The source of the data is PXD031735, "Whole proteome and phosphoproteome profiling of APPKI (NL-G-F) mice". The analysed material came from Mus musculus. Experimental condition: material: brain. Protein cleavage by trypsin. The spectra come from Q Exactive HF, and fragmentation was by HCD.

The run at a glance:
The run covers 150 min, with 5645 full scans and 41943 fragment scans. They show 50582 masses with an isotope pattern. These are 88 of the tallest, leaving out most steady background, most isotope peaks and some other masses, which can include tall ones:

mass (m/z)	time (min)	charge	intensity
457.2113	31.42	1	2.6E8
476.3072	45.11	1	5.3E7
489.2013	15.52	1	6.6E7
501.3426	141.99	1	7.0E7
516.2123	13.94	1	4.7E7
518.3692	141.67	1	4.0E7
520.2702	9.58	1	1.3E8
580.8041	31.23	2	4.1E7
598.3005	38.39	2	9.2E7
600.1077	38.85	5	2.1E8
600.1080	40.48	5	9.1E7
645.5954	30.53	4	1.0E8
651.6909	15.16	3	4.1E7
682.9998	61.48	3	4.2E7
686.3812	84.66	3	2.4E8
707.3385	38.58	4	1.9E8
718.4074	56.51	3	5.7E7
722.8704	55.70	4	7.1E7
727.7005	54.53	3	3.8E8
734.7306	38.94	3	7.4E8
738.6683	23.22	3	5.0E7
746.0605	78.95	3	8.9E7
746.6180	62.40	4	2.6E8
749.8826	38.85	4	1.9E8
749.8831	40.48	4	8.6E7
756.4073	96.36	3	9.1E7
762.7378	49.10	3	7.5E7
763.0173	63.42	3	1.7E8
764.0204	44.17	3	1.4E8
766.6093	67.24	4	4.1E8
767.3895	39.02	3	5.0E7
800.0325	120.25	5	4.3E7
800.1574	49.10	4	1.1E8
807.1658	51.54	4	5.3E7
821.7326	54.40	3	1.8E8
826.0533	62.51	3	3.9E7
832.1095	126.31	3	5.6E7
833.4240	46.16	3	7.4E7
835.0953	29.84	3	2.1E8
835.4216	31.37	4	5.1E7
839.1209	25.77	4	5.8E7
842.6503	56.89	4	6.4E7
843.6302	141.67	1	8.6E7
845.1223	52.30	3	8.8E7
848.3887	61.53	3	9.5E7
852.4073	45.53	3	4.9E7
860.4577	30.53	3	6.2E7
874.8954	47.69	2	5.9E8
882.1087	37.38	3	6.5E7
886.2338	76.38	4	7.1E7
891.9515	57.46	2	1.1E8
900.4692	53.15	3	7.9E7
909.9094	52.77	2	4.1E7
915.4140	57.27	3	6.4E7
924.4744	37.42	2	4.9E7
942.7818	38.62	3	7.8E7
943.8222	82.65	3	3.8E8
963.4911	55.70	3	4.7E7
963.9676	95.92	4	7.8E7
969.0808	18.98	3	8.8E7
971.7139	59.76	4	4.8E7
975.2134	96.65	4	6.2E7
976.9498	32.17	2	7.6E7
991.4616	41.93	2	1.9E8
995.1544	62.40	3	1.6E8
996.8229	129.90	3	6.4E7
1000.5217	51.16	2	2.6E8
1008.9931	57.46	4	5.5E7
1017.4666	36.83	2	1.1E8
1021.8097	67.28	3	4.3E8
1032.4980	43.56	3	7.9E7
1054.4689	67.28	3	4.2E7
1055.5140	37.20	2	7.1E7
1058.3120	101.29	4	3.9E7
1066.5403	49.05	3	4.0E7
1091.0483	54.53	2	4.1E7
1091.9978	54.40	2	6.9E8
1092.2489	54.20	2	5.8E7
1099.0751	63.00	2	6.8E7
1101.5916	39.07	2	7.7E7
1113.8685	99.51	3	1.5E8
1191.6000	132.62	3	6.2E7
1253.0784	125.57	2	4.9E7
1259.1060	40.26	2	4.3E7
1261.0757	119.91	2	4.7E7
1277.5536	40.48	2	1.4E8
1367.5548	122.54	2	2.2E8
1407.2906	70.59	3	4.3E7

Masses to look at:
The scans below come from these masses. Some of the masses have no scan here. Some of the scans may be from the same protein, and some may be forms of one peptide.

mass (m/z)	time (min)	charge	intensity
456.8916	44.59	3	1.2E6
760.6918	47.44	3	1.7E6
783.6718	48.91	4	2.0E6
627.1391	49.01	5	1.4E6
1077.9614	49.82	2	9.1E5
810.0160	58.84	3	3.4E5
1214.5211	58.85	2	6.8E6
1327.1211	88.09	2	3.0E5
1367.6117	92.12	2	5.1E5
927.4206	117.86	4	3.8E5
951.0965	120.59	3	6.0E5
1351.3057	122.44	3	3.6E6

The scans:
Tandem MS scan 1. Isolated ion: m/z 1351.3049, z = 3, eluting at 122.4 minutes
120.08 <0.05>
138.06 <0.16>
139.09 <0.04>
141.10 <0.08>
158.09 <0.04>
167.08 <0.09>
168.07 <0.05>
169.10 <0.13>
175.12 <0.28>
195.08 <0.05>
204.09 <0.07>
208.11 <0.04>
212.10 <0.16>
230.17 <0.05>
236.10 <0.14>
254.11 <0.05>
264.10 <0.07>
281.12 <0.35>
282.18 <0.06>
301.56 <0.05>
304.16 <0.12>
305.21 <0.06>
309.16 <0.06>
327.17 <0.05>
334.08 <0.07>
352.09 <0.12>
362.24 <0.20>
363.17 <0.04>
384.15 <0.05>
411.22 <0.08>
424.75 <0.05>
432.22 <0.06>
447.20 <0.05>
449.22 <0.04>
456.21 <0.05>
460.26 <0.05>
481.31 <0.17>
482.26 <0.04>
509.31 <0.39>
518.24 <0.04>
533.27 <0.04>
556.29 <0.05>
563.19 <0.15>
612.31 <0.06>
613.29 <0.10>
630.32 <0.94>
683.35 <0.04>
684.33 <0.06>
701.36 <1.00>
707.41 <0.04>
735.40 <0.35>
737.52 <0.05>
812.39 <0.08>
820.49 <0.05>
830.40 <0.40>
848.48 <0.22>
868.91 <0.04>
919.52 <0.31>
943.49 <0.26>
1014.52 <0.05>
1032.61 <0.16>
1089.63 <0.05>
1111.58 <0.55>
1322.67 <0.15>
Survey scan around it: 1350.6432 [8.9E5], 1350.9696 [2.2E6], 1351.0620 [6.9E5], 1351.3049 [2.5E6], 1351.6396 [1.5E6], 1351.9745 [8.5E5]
Labelled peaks:
y1: 175.12
y2: 304.16
y3: 432.22
y4: 533.27
y5: 630.32
y6: 701.36
y7: 830.40
y8: 943.49
y9: 1014.52
y10: 1111.58
y10^2: 556.29
y12: 1322.67
b1: 362.24
b2: 509.31
b4: 735.40
b5: 848.48
b6: 919.52
b7: 1032.61
b8: 1089.63
y1-NH3: 158.09
y5-H2O: 612.31
y5-NH3: 613.29
y6-H2O: 683.35
y6-NH3: 684.33
y7-H2O: 812.39
a2: 481.31
a4: 707.41
a5: 820.49
internal AP-CO: 141.10
internal AP: 169.10
internal PN: 212.10
internal PAL: 282.18
internal PNP: 309.16
internal PTQ: 327.17
internal PSS[Phospho]-H2O: 334.08
internal PSS[Phospho]: 352.09
internal PELA: 411.22
internal PTQE: 456.21
internal PALEA: 482.26
internal PSS[Phospho]PN: 563.19
imm(F): 120.08
cleaved tag: 305.21
Call: [TMTpro]-GFPELALGTQDAGSEGAADDVAPSS[Phospho]PNPALEAPTQER via the M+2 peak
Certainty: 55%
Also possible: [TMTpro]-GFPELALGT[Phospho]QDAGSEGAADDVAPSSPNPALEAPTQER via the M+2 peak 20%; [TMTpro]-GFPELALGTQDAGSEGAADDVAPS[Phospho]SPNPALEAPTQER via the M+2 peak 10%; [TMTpro]-GFPELALGTQDAGS[Phospho]EGAADDVAPSSPNPALEAPTQER via the M+2 peak 10%

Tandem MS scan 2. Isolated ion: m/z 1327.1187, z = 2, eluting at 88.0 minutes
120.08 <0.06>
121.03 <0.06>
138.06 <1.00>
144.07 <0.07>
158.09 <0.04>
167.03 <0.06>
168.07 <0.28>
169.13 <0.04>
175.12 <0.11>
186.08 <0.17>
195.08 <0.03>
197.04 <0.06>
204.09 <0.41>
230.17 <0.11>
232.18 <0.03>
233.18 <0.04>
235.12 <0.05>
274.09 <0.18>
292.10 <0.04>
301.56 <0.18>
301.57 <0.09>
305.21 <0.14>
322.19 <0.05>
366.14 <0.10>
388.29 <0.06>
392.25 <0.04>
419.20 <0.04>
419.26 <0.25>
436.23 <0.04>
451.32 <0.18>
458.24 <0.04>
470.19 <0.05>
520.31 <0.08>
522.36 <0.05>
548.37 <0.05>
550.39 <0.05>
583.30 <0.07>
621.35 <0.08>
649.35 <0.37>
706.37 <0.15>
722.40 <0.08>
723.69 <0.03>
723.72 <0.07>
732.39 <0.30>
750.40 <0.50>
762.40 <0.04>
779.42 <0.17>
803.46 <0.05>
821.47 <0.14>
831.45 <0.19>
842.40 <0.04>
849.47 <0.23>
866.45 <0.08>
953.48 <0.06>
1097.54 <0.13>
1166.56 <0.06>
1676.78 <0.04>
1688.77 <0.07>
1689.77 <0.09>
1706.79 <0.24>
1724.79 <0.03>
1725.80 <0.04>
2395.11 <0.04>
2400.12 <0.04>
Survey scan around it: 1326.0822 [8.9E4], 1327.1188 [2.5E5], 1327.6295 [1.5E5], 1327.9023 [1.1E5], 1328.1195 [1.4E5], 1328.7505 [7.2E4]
Labelled peaks:
y1: 175.12
y2: 322.19
y3: 436.23
y4: 583.30
y6: 779.42
y7: 866.45
y8: 953.48
y10: 1097.54
b1: 419.26
b2: 520.31
b3: 649.35
b4: 750.40
b5: 849.47
y1-NH3: 158.09
y3-NH3: 419.20
y6-NH3: 762.40
y11-H3PO4: 1166.56
y16-H3PO4: 1706.79
b4-H2O: 732.39
b5-H2O: 831.45
a3: 621.35
a4: 722.40
a5: 821.47
internal PVFN: 458.24
imm(F): 120.08
cleaved tag: 305.21
Call: [TMTpro]-NTETVPSQNNS[Phospho]GSSSPVFNFR
Certainty: 90%
Also possible: [TMTpro]-NTETVPS[Phospho]QNNSGSSSPVFNFR 10%

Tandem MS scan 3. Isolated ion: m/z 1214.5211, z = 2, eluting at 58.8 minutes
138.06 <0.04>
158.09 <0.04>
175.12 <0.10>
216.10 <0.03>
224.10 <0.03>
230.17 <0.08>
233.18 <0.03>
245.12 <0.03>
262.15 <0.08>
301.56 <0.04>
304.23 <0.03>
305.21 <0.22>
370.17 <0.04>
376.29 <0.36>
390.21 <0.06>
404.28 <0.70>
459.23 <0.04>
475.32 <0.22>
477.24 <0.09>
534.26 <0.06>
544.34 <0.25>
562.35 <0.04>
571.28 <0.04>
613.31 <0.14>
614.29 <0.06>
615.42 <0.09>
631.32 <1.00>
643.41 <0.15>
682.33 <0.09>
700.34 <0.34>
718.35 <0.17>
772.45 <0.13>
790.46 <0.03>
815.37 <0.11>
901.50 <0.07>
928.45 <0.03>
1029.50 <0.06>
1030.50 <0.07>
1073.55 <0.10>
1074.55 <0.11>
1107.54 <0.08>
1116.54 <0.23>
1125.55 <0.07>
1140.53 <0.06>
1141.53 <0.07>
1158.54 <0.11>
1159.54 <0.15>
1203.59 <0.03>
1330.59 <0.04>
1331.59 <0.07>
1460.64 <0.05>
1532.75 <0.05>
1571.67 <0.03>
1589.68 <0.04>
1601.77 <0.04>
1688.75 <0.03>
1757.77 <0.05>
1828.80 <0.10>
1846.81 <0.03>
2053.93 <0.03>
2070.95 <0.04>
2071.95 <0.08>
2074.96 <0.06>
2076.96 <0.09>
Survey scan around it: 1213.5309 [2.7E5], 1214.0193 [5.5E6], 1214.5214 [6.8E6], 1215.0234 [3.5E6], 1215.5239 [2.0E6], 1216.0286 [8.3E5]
Labelled peaks:
y1: 175.12
y2: 262.15
y3: 390.21
y4: 477.24
y5: 534.26
y6: 631.32
b1: 404.28
b2: 475.32
y1-NH3: 158.09
y2-NH3: 245.12
y4-H2O: 459.23
y6-H2O: 613.31
y6-NH3: 614.29
y7-H3PO4: 700.34
y8-H3PO4: 815.37
y9-H3PO4: 928.45
y10-H3PO4: 1029.50
y11-H3PO4: 1158.54
y13-H3PO4: 1330.59
b3-H3PO4: 544.34
b4-H3PO4: 643.41
b5-H3PO4: 772.45
b6-H3PO4: 901.50
b8-H3PO4: 1073.55
a1: 376.29
internal SQ: 216.10
internal PGSQ: 370.17
cleaved tag: 305.21
y10-H3PO4 isotope: 1030.50
b8-H3PO4 isotope: 1074.55
y11-H3PO4 isotope: 1159.54
y13-H3PO4 isotope: 1331.59
Call: [TMTpro]-VAS[Phospho]VEEGDETLDS[Phospho]PGSQSR via the M+1 peak
Certainty: 85%
Also possible: [TMTpro]-VAS[Phospho]VEEGDET[Phospho]LDSPGSQSR via the M+1 peak 10%

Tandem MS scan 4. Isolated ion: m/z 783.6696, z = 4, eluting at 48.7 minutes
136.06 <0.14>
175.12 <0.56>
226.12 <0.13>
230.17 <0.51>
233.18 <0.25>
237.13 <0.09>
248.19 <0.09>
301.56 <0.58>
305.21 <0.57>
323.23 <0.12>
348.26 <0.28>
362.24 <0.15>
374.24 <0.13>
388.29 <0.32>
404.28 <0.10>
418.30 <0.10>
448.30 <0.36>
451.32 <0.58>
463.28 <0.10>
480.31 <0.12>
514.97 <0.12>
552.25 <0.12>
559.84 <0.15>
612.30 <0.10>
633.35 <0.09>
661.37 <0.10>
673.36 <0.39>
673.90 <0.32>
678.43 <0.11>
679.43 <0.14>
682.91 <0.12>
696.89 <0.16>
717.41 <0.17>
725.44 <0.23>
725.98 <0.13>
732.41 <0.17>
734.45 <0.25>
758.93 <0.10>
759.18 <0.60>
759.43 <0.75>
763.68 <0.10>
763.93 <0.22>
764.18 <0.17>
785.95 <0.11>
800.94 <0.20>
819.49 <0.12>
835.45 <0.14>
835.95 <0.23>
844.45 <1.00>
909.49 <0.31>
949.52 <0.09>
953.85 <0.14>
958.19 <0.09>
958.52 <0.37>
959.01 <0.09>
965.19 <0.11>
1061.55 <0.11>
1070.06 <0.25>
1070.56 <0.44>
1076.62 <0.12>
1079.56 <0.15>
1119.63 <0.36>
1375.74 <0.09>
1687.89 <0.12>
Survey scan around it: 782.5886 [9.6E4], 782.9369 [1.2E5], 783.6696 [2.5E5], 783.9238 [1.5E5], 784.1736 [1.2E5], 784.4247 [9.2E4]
Labelled peaks:
y1: 175.12
y6: 673.36
y12^2: 661.37
y13^2: 696.89
y14^2: 732.41
y15^2: 800.94
y16: 1687.89
y16^2: 844.45
y18^2: 958.52
b1: 362.24
b2: 463.28
b3^2: 448.30
y8-NH3: 909.49
y10-NH3: 1119.63
y13-NH3: 1375.74
y16-H2O^2: 835.45
y21-H3PO4^2: 1070.06
b6-H3PO4^2: 559.84
b8-H3PO4^2: 673.90
b9-H3PO4^2: 717.41
b10-H3PO4^2: 785.95
b14-H3PO4^2: 949.52
precursor-H3PO4^4: 759.18
internal QP: 226.12
cleaved tag: 305.21
precursor-H3PO4^4 isotope: 759.43
y16-H2O^2 isotope: 835.95
y21-H3PO4^2 isotope: 1070.56
Call: [TMTpro]-GTK[TMTpro]PGS[Phospho]LDSHAAGQPLPRPSVSQR
Certainty: 98%
Also possible: none

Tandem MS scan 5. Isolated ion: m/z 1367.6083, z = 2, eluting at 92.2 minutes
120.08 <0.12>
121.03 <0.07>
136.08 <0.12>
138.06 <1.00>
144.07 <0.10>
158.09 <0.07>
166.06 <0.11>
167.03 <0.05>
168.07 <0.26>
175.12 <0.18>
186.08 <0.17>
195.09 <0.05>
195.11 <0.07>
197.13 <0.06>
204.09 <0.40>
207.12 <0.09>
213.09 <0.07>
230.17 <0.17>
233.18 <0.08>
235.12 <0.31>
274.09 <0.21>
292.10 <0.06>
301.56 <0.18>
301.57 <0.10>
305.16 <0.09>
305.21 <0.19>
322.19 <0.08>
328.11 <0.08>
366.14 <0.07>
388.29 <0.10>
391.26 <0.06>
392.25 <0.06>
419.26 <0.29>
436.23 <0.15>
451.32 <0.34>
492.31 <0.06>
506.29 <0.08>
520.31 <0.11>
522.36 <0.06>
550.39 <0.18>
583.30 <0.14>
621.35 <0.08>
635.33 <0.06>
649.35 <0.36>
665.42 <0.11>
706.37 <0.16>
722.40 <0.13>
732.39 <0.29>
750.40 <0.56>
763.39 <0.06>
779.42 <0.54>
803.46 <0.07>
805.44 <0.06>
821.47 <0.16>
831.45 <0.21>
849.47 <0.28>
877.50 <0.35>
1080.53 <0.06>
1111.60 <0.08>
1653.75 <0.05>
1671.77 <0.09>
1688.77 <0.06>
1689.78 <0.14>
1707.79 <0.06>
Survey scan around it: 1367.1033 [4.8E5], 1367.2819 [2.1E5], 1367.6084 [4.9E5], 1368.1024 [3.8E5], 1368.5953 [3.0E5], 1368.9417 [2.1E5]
Labelled peaks:
y1: 175.12
y2: 322.19
y3: 436.23
y4: 583.30
y6: 779.42
b1: 419.26
b2: 520.31
b3: 649.35
b4: 750.40
b5: 849.47
y1-NH3: 158.09
y2-NH3: 305.16
b4-H2O: 732.39
b5-H2O: 831.45
a1: 391.26
a2: 492.31
a3: 621.35
a4: 722.40
a5: 821.47
imm(F): 120.08
cleaved tag: 305.21
Call: [TMTpro]-NTETVPS[Phospho]QNNSGSSS[Phospho]PVFNFR via the M+1 peak
Certainty: 40%
Also possible: [TMTpro]-NTETVPSQNNS[Phospho]GSSS[Phospho]PVFNFR via the M+1 peak 15%; [TMTpro]-NTETVPSQNNSGS[Phospho]SS[Phospho]PVFNFR via the M+1 peak 10%; [TMTpro]-NTETVPSQNNSGSS[Phospho]S[Phospho]PVFNFR via the M+1 peak 10%

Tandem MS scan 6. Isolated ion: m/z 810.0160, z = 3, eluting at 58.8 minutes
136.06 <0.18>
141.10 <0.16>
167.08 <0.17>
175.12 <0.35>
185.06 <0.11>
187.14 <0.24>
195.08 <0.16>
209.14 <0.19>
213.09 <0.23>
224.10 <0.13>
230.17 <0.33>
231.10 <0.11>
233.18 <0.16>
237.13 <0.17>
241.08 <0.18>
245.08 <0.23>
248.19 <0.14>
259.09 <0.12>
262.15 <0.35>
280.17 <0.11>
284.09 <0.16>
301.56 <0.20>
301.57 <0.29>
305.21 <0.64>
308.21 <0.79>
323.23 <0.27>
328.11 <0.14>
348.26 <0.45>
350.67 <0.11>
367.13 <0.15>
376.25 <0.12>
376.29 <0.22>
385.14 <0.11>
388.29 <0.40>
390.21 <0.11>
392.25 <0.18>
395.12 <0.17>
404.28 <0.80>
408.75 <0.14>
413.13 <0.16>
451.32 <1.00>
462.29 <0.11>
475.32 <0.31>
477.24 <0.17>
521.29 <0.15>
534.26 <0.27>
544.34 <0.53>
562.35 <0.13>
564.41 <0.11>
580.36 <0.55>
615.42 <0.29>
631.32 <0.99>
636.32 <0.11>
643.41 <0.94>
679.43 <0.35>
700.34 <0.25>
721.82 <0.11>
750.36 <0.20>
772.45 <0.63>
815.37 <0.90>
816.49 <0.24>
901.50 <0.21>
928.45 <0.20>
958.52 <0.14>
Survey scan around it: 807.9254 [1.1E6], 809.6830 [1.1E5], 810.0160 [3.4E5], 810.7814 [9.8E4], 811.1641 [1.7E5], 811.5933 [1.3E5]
Labelled peaks:
y1: 175.12
y2: 262.15
y3: 390.21
y4: 477.24
y5: 534.26
y6: 631.32
b1: 404.28
b2: 475.32
y7-H3PO4: 700.34
y7-H3PO4^2: 350.67
y8-H3PO4: 815.37
y9-H3PO4: 928.45
b3-H3PO4: 544.34
b4-H3PO4: 643.41
b5-H3PO4: 772.45
b6-H3PO4: 901.50
b7-H3PO4: 958.52
a1: 376.29
internal ET-H2O: 213.09
internal ET: 231.10
internal EE-H2O: 241.08
internal DE: 245.08
internal EE: 259.09
cleaved tag: 305.21
Call: [TMTpro]-VAS[Phospho]VEEGDETLDS[Phospho]PGSQSR via the M+1 peak
Certainty: 99%
Also possible: none

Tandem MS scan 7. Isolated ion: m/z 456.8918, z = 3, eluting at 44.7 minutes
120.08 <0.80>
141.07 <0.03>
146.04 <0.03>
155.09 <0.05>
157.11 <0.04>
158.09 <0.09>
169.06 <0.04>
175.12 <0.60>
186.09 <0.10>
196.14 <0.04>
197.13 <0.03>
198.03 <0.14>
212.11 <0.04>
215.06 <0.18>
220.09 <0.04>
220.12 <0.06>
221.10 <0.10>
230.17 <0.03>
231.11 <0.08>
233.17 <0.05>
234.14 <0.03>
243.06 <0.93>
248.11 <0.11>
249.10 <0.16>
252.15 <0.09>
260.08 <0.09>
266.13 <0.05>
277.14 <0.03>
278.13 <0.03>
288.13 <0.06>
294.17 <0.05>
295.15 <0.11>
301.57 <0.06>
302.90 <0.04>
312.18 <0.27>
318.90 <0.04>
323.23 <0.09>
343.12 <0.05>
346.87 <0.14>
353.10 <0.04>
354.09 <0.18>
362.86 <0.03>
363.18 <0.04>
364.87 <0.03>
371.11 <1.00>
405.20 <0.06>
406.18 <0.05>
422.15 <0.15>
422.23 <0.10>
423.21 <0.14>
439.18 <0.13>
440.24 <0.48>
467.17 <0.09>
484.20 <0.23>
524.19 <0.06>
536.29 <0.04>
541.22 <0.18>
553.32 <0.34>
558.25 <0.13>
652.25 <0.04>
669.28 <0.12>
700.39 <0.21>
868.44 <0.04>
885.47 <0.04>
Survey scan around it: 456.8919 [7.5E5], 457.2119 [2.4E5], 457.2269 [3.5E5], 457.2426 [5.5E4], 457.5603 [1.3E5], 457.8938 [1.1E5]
Labelled peaks: nothing assigned
Call: unidentified

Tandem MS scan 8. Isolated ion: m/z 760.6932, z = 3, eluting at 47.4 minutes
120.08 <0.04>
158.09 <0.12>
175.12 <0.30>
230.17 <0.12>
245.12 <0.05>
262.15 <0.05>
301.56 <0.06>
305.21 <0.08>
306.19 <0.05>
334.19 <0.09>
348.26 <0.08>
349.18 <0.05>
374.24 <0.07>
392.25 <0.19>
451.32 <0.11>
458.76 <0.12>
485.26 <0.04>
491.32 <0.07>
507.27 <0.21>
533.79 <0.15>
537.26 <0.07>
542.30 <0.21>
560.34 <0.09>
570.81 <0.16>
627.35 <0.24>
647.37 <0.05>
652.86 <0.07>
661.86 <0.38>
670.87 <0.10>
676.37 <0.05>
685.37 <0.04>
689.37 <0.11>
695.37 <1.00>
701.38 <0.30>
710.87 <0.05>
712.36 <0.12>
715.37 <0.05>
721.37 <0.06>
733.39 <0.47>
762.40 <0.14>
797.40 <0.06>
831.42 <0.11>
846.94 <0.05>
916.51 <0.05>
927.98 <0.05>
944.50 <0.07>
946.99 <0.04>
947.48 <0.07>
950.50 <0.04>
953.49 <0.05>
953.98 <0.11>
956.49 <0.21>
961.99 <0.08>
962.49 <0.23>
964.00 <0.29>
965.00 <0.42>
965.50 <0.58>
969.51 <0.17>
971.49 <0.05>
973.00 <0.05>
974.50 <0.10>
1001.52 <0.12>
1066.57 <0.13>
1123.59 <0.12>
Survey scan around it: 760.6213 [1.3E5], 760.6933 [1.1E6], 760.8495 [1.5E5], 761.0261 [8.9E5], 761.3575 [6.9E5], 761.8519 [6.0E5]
Labelled peaks:
y1: 175.12
y2: 262.15
y3: 349.18
y5: 537.26
y7: 733.39
y10^2: 542.30
y11^2: 570.81
y12^2: 627.35
b1: 392.25
b2: 491.32
y1-NH3: 158.09
y2-NH3: 245.12
y7-H2O: 715.37
y9-NH3: 969.51
y9-NH3^2: 485.26
y10-NH3: 1066.57
y10-NH3^2: 533.79
y11-NH3: 1123.59
y13-H3PO4^2: 661.86
b3-H3PO4: 560.34
b4-H3PO4: 647.37
b5-H3PO4: 762.40
cleaved tag: 305.21
Call: [TMTpro]-SVS[Phospho]SDS[Phospho]LGPPRPVSTSSR
Certainty: 75%
Also possible: [TMTpro]-SVSS[Phospho]DS[Phospho]LGPPRPVSTSSR 20%

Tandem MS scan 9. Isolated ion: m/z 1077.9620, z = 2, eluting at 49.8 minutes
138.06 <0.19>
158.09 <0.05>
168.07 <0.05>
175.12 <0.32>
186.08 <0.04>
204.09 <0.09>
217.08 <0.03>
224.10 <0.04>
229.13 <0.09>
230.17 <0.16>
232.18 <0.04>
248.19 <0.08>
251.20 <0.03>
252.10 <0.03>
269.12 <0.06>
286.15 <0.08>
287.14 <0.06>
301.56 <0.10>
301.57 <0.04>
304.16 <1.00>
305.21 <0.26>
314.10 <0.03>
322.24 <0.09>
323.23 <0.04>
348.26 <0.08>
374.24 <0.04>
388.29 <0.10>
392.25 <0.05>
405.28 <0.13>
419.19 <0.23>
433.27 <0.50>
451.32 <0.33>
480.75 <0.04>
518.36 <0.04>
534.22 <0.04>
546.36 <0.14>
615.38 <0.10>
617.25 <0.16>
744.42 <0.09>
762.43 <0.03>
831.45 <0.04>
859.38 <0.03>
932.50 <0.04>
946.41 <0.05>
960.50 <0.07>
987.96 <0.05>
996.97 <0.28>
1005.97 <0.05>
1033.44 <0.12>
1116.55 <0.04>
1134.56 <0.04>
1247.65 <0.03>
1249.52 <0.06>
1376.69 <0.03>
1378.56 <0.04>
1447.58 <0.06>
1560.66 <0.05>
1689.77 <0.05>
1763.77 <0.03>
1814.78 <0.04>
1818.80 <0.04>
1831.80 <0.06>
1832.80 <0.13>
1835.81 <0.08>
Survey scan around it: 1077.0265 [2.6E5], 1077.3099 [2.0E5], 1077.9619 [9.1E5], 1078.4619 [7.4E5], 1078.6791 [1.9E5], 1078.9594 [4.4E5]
Labelled peaks:
y1: 175.12
y2: 304.16
y3: 419.19
y4: 534.22
b1: 433.27
b2: 546.36
b4: 762.43
y1-NH3: 158.09
y2-H2O: 286.15
y2-NH3: 287.14
y5-CH4SO: 617.25
y7-CH4SO: 859.38
y8-CH4SO: 946.41
y9-CH4SO: 1033.44
b3-H2O: 615.38
b4-H2O: 744.42
b5-H3PO4: 831.45
b6-H3PO4: 960.50
b8-H3PO4: 1134.56
b9-H3PO4: 1247.65
b10-H3PO4: 1376.69
a1: 405.28
a2: 518.36
internal SE: 217.08
cleaved tag: 305.21
Call: [TMTpro]-QLSES[Phospho]ESSLEM[Oxidation]DDER
Certainty: 75%
Also possible: [TMTpro]-QLS[Phospho]ESESSLEM[Oxidation]DDER 15%

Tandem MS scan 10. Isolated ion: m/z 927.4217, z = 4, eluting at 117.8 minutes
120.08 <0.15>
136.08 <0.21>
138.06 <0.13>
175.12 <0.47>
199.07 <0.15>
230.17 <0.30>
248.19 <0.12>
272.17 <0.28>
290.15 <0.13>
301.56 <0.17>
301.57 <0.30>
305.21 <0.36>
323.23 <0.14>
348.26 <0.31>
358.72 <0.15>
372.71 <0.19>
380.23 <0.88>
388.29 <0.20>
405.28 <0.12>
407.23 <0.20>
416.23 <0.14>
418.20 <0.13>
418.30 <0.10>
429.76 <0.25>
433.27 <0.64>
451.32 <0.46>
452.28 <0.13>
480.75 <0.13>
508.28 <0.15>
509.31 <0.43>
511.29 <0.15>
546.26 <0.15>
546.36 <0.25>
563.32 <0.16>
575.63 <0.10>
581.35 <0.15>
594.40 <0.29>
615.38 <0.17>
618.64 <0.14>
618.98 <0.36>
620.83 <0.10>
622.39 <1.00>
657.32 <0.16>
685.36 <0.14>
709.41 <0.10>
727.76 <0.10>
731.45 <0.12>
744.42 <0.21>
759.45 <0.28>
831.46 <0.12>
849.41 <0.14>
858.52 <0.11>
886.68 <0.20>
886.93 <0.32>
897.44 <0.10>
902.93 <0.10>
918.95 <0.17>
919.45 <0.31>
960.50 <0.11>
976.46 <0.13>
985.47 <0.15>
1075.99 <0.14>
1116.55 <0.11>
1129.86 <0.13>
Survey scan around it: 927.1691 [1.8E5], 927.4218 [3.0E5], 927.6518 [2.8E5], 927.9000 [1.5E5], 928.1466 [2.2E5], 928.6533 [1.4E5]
Labelled peaks:
y1: 175.12
y2: 272.17
y9^2: 508.28
y14^3: 575.63
y15^3: 618.64
b1: 433.27
b2: 546.36
y5-NH3: 581.35
y6-NH3: 709.41
y15-NH3^2: 918.95
y16-NH3^2: 976.46
b3-H3PO4: 615.38
b4-H3PO4: 744.42
b5-H3PO4: 831.46
b6-H3PO4: 960.50
a1: 405.28
a3: 685.36
imm(F): 120.08
imm(Y): 136.08
cleaved tag: 305.21
y15^3 isotope: 618.98
y15-NH3^2 isotope: 919.45
Call: [TMTpro]-QLS[Phospho]ESESSLEM[Oxidation]DDERYFNEMSAQGLRPR via the M+2 peak
Certainty: 85%
Also possible: none

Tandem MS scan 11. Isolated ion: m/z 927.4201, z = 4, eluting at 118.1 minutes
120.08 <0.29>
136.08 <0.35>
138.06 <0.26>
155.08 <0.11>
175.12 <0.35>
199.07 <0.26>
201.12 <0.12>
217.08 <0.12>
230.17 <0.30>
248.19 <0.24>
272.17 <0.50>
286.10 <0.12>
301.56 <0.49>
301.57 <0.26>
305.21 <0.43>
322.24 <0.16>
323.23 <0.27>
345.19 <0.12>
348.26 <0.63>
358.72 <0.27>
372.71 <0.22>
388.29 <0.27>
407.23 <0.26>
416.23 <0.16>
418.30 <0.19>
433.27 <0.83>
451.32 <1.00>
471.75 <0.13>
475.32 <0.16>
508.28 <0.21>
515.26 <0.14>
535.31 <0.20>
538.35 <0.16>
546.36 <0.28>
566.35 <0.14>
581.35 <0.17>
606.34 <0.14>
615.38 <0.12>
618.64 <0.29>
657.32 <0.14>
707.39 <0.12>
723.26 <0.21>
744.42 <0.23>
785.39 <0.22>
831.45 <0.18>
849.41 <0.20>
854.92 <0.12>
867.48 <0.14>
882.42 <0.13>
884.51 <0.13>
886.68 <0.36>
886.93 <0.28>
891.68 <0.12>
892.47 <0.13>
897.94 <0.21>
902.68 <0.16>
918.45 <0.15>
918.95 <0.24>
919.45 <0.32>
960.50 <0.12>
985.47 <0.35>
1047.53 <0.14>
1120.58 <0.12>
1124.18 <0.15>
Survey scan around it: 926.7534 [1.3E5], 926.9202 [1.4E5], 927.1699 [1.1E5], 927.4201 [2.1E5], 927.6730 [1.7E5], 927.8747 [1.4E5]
Labelled peaks:
y1: 175.12
y2: 272.17
y8: 884.51
y9^2: 508.28
y15^3: 618.64
b1: 433.27
b2: 546.36
y5-NH3: 581.35
y8-NH3: 867.48
y15-H2O^2: 918.45
y15-NH3^2: 918.95
b3-H3PO4: 615.38
b4-H3PO4: 744.42
b5-H3PO4: 831.45
b6-H3PO4: 960.50
b7-H3PO4: 1047.53
imm(F): 120.08
imm(Y): 136.08
cleaved tag: 305.21
y15-NH3^2 isotope: 919.45
Call: [TMTpro]-QLS[Phospho]ESESSLEM[Oxidation]DDERYFNEMSAQGLRPR via the M+2 peak
Certainty: 75%
Also possible: [TMTpro]-QLSES[Phospho]ESSLEM[Oxidation]DDERYFN[Deamidated]EMSAQGLRPR via the M+1 peak 5%

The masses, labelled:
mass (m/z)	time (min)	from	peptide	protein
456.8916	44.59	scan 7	unassigned	-
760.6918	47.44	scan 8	[TMTpro]-SVS[Phospho]SDS[Phospho]LGPPRPVSTSSR (site uncertain)	Camsap3
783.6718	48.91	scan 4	[TMTpro]-GTK[TMTpro]PGS[Phospho]LDSHAAGQPLPRPSVSQR	Plch2
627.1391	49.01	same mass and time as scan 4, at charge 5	[TMTpro]-GTK[TMTpro]PGS[Phospho]LDSHAAGQPLPRPSVSQR	Plch2
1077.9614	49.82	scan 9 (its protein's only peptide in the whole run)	[TMTpro]-QLSES[Phospho]ESSLEM[Oxidation]DDER (site uncertain)	Ccdc6 (rests on one peptide)
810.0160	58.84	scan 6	[TMTpro]-VAS[Phospho]VEEGDETLDS[Phospho]PGSQSR via the M+1 peak	Plch2
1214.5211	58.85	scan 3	[TMTpro]-VAS[Phospho]VEEGDETLDS[Phospho]PGSQSR via the M+1 peak (site uncertain)	Plch2
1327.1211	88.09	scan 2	[TMTpro]-NTETVPSQNNS[Phospho]GSSSPVFNFR (site uncertain)	Camsap3
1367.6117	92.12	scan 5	[TMTpro]-NTETVPS[Phospho]QNNSGSSS[Phospho]PVFNFR via the M+1 peak (only a guess)	Camsap3, if the peptide is right
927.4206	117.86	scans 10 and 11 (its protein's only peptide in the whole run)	[TMTpro]-QLS[Phospho]ESESSLEM[Oxidation]DDERYFNEMSAQGLRPR via the M+2 peak	Ccdc6 (rests on one peptide)
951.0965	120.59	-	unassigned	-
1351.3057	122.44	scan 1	[TMTpro]-GFPELALGTQDAGSEGAADDVAPSS[Phospho]PNPALEAPTQER via the M+2 peak (site uncertain)	Plch2

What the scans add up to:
- Scans 1, 3, 4 and 6: 3 peptides of 1-phosphatidylinositol 4,5-bisphosphate phosphodiesterase eta-2 (Plch2, A2AP18). These scans cover residues 674-692, 982-1005 and 1024-1060 of its 1501 residues.
- Scans 2 and 8: 2 peptides of Calmodulin-regulated spectrin-associated protein 3 (Camsap3, Q80VC9). These scans cover residues 337-357 and 429-446 of its 1252 residues. Scan 5 may belong here too.
- Scans 9, 10 and 11: 2 peptides of Coiled-coil domain-containing protein 6 (Ccdc6, D3YZP9). These scans cover residues 314-341 of its 469 residues.